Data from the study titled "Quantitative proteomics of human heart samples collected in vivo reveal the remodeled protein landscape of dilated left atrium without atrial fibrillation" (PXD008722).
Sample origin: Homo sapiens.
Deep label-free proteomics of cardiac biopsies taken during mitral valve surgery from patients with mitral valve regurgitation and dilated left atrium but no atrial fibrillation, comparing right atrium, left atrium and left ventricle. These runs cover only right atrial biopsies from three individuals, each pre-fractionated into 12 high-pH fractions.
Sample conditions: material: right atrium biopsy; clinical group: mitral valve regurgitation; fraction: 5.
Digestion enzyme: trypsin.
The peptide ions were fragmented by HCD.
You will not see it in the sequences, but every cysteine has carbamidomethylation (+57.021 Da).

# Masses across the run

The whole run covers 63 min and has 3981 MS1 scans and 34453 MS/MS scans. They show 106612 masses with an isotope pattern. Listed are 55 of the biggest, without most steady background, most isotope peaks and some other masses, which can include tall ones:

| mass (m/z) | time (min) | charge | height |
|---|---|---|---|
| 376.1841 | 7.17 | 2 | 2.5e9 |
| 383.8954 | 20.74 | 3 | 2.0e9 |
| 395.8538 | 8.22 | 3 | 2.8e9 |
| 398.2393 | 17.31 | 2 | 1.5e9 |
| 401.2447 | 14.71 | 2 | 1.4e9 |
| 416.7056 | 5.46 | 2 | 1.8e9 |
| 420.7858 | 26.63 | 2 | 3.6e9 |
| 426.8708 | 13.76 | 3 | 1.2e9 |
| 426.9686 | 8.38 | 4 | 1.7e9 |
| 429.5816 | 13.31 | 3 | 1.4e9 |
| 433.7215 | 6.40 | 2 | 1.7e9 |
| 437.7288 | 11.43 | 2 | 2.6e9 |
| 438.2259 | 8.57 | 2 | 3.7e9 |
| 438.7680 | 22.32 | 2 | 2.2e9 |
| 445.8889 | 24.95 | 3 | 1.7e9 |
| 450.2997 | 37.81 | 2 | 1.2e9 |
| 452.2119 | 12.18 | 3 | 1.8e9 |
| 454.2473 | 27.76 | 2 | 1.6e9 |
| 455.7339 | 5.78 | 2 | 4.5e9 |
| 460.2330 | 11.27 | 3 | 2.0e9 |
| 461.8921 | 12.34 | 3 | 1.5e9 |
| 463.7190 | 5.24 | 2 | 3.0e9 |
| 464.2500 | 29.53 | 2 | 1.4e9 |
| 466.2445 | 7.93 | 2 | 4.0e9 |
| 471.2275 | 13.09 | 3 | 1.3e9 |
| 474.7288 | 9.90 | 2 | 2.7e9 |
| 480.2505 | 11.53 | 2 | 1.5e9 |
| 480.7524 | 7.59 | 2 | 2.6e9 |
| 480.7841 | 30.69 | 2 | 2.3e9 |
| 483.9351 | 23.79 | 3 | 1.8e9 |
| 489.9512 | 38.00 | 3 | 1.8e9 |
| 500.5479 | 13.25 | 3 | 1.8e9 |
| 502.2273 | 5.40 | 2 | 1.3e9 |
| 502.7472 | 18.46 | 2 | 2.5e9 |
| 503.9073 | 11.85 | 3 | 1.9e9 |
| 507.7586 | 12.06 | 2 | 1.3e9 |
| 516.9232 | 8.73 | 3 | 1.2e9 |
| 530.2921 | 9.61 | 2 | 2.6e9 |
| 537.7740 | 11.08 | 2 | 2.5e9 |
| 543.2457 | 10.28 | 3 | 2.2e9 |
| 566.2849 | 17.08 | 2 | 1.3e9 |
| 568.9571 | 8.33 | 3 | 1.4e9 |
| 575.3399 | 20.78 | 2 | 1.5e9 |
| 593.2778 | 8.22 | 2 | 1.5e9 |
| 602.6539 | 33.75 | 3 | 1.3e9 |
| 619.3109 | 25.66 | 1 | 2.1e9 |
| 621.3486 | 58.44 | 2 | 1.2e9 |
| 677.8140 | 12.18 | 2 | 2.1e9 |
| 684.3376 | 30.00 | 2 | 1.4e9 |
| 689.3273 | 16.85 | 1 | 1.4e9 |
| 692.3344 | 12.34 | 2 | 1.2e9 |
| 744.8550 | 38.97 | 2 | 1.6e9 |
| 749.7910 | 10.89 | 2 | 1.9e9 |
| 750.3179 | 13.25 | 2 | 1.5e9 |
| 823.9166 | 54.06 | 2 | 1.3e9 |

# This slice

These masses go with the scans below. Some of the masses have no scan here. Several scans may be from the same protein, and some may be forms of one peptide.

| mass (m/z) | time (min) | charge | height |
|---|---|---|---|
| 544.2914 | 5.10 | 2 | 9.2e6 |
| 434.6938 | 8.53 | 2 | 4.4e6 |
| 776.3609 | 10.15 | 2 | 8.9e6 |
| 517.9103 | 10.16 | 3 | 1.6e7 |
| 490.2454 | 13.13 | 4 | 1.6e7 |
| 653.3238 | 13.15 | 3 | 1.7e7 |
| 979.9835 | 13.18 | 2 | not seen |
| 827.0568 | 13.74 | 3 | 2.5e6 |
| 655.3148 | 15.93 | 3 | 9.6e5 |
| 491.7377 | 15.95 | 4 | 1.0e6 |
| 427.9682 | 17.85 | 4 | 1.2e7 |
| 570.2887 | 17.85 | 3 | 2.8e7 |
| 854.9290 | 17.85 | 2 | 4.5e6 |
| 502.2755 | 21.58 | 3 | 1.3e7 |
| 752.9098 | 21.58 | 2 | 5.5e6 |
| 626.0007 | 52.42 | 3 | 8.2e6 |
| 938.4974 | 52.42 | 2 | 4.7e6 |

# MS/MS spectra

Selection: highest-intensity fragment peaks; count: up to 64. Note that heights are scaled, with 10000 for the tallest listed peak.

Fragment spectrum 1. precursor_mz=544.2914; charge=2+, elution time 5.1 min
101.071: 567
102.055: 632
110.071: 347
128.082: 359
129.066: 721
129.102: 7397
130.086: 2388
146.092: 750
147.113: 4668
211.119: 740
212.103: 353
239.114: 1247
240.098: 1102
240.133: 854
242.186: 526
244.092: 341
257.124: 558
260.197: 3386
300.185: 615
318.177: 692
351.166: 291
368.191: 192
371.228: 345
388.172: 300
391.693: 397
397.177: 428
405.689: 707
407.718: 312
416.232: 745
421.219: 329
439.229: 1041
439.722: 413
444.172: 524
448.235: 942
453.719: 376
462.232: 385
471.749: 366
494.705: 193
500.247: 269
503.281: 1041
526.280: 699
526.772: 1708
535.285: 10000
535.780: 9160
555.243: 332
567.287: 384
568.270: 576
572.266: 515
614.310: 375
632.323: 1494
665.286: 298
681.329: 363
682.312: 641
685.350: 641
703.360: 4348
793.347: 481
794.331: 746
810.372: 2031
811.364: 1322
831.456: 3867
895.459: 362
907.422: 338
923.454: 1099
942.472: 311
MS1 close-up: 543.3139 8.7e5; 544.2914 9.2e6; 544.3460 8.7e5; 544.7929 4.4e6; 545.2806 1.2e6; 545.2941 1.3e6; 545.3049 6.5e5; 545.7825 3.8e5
Assignments:
y1: 147.113
y2: 260.197
y4: 503.281
y5: 632.323
y6: 703.360
y7: 831.456
y7^2: 416.232
b2: 257.124
y1-H2O: 129.102
y1-NH3: 130.086
y2-H2O: 242.186
y3-H2O: 371.228
y5-H2O: 614.310
y6-H2O: 685.350
y7-NH3^2: 407.718
y8-NH3^2: 471.749
b2-H2O: 239.114
b2-NH3: 240.098
b3-NH3: 368.191
b4-NH3: 439.229
b5-H2O: 567.287
b5-NH3: 568.270
b6-H2O: 681.329
b6-NH3: 682.312
b7-H2O: 810.372
b7-NH3: 811.364
b7-H2O^2: 405.689
b8-H2O: 923.454
b8-H2O^2: 462.232
a1: 101.071
p-H2O^2: 535.285
p-NH3^2: 535.780
internal EN: 244.092
internal AENE: 444.172
immonium E: 102.055
Likeliest peptide: QQKAENELK
Est. probability: 99%

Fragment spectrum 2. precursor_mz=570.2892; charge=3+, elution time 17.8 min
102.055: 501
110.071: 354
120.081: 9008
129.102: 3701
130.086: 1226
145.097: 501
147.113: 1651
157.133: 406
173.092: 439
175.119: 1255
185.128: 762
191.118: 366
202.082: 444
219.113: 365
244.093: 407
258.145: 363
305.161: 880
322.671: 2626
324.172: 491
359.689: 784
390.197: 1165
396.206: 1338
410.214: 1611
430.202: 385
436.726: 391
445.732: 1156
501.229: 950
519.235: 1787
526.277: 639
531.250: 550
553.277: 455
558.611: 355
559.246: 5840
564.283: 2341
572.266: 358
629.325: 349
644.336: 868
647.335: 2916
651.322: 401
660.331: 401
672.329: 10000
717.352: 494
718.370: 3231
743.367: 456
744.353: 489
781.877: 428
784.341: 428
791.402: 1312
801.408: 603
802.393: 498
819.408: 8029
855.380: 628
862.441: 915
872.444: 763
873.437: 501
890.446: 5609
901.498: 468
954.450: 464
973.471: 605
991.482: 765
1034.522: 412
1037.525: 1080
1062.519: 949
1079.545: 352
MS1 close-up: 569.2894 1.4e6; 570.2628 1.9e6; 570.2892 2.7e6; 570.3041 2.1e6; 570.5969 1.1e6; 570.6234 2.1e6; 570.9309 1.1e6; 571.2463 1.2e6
Assignments:
y1: 147.113
y3: 390.197
y4: 519.235
y5: 647.335
y5^2: 324.172
y6: 718.370
y6^2: 359.689
y7^2: 410.214
y8^2: 445.732
y9: 1037.525
b4: 430.202
b5: 559.246
b6: 672.329
b9: 991.482
b10: 1062.519
b12^2: 660.331
b13^2: 717.352
b14^2: 781.877
y1-H2O: 129.102
y1-NH3: 130.086
y2-H2O: 258.145
y4-H2O: 501.229
y5-H2O: 629.325
y7-H2O: 801.408
y7-NH3: 802.393
y8-H2O: 872.444
y8-NH3: 873.437
y8-H2O^2: 436.726
b9-H2O: 973.471
b12-H2O^2: 651.322
a5: 531.250
a6: 644.336
a10: 1034.522
p-H2O^3: 564.283
internal AT-CO: 145.097
internal AT: 173.092
internal FA-CO: 191.118
internal FA: 219.113
internal EN: 244.093
immonium E: 102.055
immonium F: 120.081
Likeliest peptide: ASRDEIFATAKENEK
Est. probability: 99%

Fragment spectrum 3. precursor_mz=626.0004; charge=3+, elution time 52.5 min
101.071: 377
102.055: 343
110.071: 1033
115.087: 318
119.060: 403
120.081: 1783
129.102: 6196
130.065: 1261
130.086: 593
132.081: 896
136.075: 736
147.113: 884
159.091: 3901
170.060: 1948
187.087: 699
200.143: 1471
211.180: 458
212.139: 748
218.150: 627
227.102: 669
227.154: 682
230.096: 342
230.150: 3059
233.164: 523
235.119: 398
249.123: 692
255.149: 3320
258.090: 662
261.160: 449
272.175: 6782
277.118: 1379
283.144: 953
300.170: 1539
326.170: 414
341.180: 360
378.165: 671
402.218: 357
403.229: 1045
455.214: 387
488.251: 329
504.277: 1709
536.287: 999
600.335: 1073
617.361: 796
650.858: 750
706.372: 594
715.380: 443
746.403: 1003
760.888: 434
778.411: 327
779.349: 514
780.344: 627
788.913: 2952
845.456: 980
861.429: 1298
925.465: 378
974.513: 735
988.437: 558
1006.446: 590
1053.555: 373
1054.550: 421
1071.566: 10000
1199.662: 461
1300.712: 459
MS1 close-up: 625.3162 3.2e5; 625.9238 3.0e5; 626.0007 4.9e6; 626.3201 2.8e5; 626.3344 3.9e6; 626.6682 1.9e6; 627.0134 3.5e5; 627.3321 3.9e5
Assignments:
y1: 147.113
y2: 218.150
y4: 403.229
y5: 504.277
y6: 617.361
y7: 746.403
y8: 861.429
y9: 974.513
y10: 1071.566
y10^2: 536.287
y11: 1199.662
y11^2: 600.335
y12: 1300.712
y12^2: 650.858
y13^2: 715.380
y14^2: 788.913
y15^2: 845.456
b2: 300.170
y1-H2O: 129.102
y1-NH3: 130.086
y10-H2O: 1053.555
y13-H2O^2: 706.372
a2: 272.175
internal TK-H2O: 212.139
internal TK: 230.150
internal LF-CO: 233.164
internal FE-CO: 249.123
internal LF: 261.160
internal FE: 277.118
internal PLD: 326.170
internal FET: 378.165
internal PLDE: 455.214
immonium Q: 101.071
immonium E: 102.055
immonium F: 120.081
immonium W: 159.091
y10-H2O isotope: 1054.550
Likeliest peptide: WLFETKPLDELTGQAK
Est. probability: 99%

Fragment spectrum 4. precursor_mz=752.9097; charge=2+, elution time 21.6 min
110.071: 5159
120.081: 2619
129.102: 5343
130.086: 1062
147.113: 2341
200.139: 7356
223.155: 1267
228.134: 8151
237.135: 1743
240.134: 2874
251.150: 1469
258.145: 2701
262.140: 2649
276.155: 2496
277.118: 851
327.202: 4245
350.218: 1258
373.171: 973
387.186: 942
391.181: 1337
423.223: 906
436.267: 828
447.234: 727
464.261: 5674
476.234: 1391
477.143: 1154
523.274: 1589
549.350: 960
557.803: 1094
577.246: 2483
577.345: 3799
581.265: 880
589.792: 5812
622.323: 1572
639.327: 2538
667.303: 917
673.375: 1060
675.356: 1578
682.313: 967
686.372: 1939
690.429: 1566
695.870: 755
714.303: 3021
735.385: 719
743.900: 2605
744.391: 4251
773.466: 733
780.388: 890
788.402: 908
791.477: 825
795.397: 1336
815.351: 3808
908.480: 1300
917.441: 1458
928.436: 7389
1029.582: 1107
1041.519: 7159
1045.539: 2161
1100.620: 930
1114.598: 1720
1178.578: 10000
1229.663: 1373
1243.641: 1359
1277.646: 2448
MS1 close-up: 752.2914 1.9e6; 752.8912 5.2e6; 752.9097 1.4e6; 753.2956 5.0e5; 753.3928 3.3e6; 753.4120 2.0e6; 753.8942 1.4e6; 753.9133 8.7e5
Assignments:
y1: 147.113
y2: 276.155
y4: 476.234
b5: 675.356
b8: 1029.582
b9: 1100.620
b10: 1229.663
y1-H2O: 129.102
y1-NH3: 130.086
y2-H2O: 258.145
y3-H2O: 387.186
p-H2O^2: 743.900
p-NH3^2: 744.391
immonium F: 120.081
Likeliest peptide: QRKFDQLLAEEK
Est. probability: 90%
Probable co-eluting peptide: NLVHIITHGEEKD/2 at m/z 752.89, with b2 228.134, y2 262.140, b3 327.202, y3 391.181, b4 464.261, y5 577.246, b5 577.345, b6 690.429, y6 714.303, b7 791.477, y7 815.351, y8 928.436, y9 1041.519, b10 1114.598, y10 1178.578, b11 1243.641, y11 1277.646

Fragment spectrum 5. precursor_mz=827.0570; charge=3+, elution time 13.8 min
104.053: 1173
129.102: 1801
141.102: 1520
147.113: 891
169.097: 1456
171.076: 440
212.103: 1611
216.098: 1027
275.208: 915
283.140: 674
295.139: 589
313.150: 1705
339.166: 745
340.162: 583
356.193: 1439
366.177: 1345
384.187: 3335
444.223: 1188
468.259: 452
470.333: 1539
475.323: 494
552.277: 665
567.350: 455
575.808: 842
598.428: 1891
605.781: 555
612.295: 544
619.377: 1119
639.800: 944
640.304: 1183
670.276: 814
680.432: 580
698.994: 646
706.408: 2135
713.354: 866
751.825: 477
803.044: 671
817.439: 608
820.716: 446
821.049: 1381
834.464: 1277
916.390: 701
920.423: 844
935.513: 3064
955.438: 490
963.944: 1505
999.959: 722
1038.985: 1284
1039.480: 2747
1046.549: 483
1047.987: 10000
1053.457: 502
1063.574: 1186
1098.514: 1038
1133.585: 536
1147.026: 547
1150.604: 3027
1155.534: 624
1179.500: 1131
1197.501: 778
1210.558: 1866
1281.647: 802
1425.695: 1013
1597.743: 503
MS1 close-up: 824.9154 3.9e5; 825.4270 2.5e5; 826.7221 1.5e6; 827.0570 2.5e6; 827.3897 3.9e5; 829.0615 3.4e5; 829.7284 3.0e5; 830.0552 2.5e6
Assignments: -
Likeliest peptide: not identified

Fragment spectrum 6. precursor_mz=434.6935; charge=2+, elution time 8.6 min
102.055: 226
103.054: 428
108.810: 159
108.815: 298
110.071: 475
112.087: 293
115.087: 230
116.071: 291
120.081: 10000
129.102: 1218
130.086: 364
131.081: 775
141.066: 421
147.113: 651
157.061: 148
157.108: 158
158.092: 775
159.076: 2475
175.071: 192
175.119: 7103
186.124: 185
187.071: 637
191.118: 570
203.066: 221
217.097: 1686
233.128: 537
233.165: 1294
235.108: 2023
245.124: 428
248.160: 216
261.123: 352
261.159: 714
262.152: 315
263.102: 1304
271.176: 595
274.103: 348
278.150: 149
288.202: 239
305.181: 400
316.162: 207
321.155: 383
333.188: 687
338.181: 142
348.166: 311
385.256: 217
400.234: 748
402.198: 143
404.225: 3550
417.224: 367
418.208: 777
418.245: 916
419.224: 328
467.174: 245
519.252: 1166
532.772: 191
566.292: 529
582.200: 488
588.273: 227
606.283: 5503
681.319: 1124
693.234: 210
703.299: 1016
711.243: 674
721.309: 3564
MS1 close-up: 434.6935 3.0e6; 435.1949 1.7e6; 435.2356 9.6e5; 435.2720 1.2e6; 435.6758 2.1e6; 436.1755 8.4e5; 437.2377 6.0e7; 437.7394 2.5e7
Assignments:
y1: 147.113
y2: 248.160
y3: 305.181
y4: 419.224
y5: 566.292
y6: 681.319
b2: 187.071
y1-H2O: 129.102
y1-NH3: 130.086
y4-NH3: 402.198
a2: 159.076
a3: 274.103
immonium F: 120.081
Likeliest peptide: DADFNGTK via the M+1 peak
Est. probability: 85%
Lower-ranked matches: other (15%)

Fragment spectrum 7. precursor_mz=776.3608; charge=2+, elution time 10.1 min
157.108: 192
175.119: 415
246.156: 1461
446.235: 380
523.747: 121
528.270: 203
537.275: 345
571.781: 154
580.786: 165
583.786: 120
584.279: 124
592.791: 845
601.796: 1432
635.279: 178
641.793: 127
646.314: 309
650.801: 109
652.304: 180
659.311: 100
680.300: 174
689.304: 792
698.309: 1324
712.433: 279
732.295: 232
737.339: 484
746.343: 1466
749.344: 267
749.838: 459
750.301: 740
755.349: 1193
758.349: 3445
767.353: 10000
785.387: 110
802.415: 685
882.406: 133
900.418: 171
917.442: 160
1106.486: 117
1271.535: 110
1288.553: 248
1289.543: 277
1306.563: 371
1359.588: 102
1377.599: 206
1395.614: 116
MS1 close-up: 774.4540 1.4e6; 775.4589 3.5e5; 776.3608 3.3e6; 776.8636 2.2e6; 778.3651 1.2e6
Assignments:
y1: 175.119
y2: 246.156
y4: 446.235
y6: 646.314
y7: 802.415
y8: 917.442
y9^2: 537.275
y10^2: 601.796
y11^2: 659.311
b5: 635.279
b6: 750.301
b9: 1106.486
b11: 1306.563
b12: 1377.599
b12^2: 689.304
y1-H2O: 157.108
y7-NH3: 785.387
y8-NH3: 900.418
y9-H2O^2: 528.270
y10-H2O^2: 592.791
y11-NH3^2: 650.801
b6-H2O: 732.295
b11-H2O: 1288.553
b11-NH3: 1289.543
b12-H2O: 1359.588
b12-H2O^2: 680.300
p-H2O^2: 767.353
Likeliest peptide: YADERDRAEAEAR
Est. probability: 99%

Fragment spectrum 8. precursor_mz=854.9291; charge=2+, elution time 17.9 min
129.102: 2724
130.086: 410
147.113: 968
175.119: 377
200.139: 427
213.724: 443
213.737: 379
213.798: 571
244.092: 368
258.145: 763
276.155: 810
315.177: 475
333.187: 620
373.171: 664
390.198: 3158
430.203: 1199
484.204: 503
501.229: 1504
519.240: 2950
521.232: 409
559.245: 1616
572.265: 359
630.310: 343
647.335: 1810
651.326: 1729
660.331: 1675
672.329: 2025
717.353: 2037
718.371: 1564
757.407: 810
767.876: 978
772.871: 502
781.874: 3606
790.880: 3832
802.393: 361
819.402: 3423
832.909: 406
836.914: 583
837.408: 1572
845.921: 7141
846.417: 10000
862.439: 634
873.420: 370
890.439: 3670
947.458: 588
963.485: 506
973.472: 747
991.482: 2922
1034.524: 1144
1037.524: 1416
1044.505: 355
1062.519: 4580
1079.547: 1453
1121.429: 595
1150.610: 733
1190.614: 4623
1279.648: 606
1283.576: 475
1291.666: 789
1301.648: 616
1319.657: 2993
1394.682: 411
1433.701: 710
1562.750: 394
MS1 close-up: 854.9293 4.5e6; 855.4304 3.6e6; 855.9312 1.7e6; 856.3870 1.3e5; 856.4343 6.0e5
Same neutral mass as scan 2, in a different charge state and at about the same time. The peaks in common include scan 2's b13^2, b14^2, y1, y3, y4, y5, y6 and y9.
Assignments:
y1: 147.113
y2: 276.155
y3: 390.198
y4: 519.240
y5: 647.335
y6: 718.371
y9: 1037.524
y10: 1150.610
y11: 1279.648
y12: 1394.682
b3: 315.177
b4: 430.203
b5: 559.245
b6: 672.329
b7: 819.402
b8: 890.439
b9: 991.482
b10: 1062.519
b11: 1190.614
b12: 1319.657
b12^2: 660.331
b13: 1433.701
b13^2: 717.353
b14: 1562.750
b14^2: 781.874
y1-H2O: 129.102
y1-NH3: 130.086
y2-H2O: 258.145
y3-NH3: 373.171
y4-H2O: 501.229
y5-NH3: 630.310
y7-NH3: 802.393
b9-H2O: 973.472
b10-H2O: 1044.505
b12-H2O: 1301.648
b12-H2O^2: 651.326
b14-H2O^2: 772.871
a8: 862.439
a9: 963.485
a10: 1034.524
a12: 1291.666
p-H2O^2: 845.921
p-NH3^2: 846.417
internal AK: 200.139
internal EN: 244.092
Likeliest peptide: ASRDEIFATAKENEK
Est. probability: 99%

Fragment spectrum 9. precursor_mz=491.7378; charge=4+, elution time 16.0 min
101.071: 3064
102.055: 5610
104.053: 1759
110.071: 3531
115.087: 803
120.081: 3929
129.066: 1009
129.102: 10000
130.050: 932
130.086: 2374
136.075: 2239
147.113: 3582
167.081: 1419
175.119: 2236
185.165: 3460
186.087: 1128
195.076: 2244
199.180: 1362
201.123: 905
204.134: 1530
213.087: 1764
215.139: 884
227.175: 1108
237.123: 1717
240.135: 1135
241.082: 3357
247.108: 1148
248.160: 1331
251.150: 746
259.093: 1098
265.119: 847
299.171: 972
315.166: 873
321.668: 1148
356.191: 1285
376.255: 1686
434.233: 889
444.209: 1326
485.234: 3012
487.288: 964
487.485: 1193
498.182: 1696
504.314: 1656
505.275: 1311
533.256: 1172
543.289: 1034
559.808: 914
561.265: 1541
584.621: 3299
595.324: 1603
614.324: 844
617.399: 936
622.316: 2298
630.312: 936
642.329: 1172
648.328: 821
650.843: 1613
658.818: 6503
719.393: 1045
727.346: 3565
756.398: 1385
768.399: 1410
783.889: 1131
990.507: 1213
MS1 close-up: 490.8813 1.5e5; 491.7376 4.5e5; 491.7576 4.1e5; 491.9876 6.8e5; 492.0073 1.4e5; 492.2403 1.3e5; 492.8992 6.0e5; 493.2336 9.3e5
Assignments:
y1: 147.113
y2: 248.160
y3: 376.255
y4: 504.314
y5: 617.399
y8: 990.507
y9^2: 559.808
y10^2: 595.324
y1-H2O: 129.102
y1-NH3: 130.086
y4-NH3: 487.288
y11-NH3^2: 650.843
b2-NH3: 241.082
b4-H2O: 498.182
a1: 101.071
p-NH3^4: 487.485
internal AKED: 444.209
immonium E: 102.055
immonium M: 104.053
Likeliest peptide: QEEEMQAKEDELQKTK
Est. probability: 99%

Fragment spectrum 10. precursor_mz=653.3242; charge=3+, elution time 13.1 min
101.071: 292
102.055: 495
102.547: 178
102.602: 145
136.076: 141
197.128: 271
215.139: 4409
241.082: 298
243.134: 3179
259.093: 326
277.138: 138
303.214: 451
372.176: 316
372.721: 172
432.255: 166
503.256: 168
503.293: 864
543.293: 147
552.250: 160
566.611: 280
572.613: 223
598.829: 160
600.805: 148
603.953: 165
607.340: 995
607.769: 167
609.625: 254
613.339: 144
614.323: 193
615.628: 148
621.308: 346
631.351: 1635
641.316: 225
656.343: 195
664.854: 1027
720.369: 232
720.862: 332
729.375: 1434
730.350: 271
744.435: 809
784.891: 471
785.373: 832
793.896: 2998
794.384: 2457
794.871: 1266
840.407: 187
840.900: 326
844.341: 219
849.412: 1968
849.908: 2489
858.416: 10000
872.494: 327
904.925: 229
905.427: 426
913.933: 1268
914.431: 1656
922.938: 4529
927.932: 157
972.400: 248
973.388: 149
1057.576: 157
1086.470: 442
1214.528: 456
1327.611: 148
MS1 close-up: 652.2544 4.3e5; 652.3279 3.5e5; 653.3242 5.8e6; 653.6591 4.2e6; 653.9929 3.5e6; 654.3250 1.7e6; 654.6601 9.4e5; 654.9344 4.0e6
Assignments:
y2: 303.214
y3: 432.255
y4: 503.293
y5: 631.351
y6: 744.435
y6^2: 372.721
y7: 872.494
y9: 1057.576
y10^2: 607.340
y11^2: 664.854
y12^2: 729.375
y13^2: 793.896
y14^2: 858.416
y14^3: 572.613
y15^2: 922.938
y15^3: 615.628
b2: 243.134
b3: 372.176
b9: 1086.470
b10: 1214.528
b10^2: 607.769
b11: 1327.611
y5-H2O: 613.339
y5-NH3: 614.323
y10-NH3^2: 598.829
y11-NH3^2: 656.343
y12-H2O^2: 720.369
y12-NH3^2: 720.862
y13-H2O^2: 784.891
y14-H2O^2: 849.412
y14-NH3^2: 849.908
y15-H2O^2: 913.933
y15-NH3^2: 914.431
a2: 215.139
internal EE-H2O: 241.082
internal EE: 259.093
immonium Q: 101.071
immonium E: 102.055
Likeliest peptide: LEEEEDRGQQLQAERK
Est. probability: 99%

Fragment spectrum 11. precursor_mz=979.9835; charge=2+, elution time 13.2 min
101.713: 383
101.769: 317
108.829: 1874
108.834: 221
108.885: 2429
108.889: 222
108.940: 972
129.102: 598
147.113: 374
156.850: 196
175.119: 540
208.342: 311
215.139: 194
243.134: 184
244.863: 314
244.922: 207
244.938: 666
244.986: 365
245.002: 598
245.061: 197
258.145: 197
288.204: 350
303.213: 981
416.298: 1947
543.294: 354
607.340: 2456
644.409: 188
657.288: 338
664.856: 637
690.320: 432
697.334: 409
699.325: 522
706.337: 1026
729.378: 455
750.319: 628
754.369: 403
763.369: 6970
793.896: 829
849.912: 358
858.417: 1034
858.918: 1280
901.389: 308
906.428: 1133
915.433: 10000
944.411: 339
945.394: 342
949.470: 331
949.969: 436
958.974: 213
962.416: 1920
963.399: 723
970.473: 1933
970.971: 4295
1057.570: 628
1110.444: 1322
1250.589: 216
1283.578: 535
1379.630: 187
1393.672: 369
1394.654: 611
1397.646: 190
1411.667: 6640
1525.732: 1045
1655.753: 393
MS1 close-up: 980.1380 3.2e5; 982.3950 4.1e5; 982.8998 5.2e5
Assignments:
y1: 147.113
y2: 303.213
y9: 1057.570
y10^2: 607.340
y11^2: 664.856
y12^2: 729.378
y13^2: 793.896
y14^2: 858.417
b2: 243.134
b7: 901.389
b14: 1655.753
b15^2: 906.428
y1-H2O: 129.102
y14-NH3^2: 849.912
a2: 215.139
p-H2O^2: 970.473
p-NH3^2: 970.971
y14^2 isotope: 858.918
Likeliest peptide: LEEEEDRGQQLQAERK via the M+1 peak
Est. probability: 99%

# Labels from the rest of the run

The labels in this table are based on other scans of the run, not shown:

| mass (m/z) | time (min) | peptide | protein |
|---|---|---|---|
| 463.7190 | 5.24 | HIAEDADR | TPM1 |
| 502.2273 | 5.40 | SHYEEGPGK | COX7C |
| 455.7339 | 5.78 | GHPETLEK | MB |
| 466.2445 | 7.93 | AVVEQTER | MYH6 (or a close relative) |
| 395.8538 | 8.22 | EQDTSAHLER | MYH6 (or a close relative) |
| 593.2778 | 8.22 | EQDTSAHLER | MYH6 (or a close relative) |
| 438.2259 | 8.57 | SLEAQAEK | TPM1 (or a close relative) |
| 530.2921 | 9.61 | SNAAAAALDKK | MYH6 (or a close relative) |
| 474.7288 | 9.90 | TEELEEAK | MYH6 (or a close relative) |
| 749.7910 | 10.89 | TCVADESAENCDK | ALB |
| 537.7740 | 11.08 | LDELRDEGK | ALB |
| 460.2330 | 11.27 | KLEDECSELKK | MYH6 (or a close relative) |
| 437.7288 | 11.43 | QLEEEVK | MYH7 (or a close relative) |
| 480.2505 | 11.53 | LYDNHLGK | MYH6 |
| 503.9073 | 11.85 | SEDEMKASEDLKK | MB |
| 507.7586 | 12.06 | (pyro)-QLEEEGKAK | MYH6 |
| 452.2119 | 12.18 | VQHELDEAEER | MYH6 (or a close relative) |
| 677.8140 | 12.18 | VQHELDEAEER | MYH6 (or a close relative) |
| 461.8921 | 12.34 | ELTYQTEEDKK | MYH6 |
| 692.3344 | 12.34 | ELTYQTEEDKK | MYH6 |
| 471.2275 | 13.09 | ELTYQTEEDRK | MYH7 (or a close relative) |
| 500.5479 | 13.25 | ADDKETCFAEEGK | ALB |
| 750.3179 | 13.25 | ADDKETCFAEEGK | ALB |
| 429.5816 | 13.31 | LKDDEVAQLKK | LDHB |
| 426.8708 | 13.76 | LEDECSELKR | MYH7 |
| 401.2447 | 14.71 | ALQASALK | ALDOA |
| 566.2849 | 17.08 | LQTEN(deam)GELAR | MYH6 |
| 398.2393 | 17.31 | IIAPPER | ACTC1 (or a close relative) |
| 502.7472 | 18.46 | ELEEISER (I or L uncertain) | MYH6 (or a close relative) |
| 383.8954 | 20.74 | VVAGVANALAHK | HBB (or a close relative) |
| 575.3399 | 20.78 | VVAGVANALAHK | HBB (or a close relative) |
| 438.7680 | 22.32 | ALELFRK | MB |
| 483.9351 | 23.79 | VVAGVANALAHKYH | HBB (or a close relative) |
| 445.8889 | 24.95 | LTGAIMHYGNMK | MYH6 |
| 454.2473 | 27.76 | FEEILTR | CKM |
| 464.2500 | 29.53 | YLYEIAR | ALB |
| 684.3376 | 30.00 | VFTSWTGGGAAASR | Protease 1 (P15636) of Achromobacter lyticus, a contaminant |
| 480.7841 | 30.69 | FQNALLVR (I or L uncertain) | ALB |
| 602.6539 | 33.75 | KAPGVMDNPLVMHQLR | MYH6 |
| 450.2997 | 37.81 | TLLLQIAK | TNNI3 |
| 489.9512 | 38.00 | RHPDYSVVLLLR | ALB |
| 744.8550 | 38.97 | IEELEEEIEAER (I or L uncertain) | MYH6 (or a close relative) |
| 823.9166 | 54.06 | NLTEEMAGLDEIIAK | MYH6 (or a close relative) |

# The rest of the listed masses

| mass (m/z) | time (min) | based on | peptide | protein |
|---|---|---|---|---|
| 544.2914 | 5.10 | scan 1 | QQKAENELK | MYH11 |
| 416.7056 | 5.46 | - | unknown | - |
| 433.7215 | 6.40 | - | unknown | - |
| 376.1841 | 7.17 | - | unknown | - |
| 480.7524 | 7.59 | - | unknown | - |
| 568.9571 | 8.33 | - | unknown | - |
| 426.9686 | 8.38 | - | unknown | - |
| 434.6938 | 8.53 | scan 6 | DADFNGTK via the M+1 peak | MYH11 |
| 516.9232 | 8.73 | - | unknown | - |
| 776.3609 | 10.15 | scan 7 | YADERDRAEAEAR | MYH11 |
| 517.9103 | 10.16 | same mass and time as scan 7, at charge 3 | YADERDRAEAEAR | MYH11 |
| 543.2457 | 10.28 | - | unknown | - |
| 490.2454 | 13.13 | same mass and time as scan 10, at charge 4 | LEEEEDRGQQLQAERK | MYH11 |
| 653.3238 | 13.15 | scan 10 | LEEEEDRGQQLQAERK | MYH11 |
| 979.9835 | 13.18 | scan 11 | LEEEEDRGQQLQAERK via the M+1 peak | MYH11 |
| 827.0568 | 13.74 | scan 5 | unknown | - |
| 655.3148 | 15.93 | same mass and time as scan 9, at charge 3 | QEEEMQAKEDELQKTK | MYH11 |
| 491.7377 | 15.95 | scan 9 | QEEEMQAKEDELQKTK | MYH11 |
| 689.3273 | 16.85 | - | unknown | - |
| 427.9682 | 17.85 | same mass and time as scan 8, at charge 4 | ASRDEIFATAKENEK | MYH11 |
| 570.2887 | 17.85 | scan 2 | ASRDEIFATAKENEK | MYH11 |
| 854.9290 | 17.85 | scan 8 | ASRDEIFATAKENEK | MYH11 |
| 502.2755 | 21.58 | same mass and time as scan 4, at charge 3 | QRKFDQLLAEEK | MYH11 (or a close relative) |
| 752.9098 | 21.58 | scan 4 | QRKFDQLLAEEK | MYH11 (or a close relative) |
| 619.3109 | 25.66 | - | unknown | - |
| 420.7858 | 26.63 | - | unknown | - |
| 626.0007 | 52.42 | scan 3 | WLFETKPLDELTGQAK | XIRP1 |
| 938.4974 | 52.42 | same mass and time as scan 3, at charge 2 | WLFETKPLDELTGQAK | XIRP1 |
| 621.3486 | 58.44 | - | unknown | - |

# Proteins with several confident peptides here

- Scans 1, 2, 4, 6, 7, 8, 9, 10 and 11: 7 peptides of Myosin-11 (MYH11, P35749). These scans cover residues 850-865, 868-876, 931-946, 1450-1461, 1467-1479, 1666-1680 and 1962-1969 of its 1972 residues. 1 of the peptides could also come from a close relative.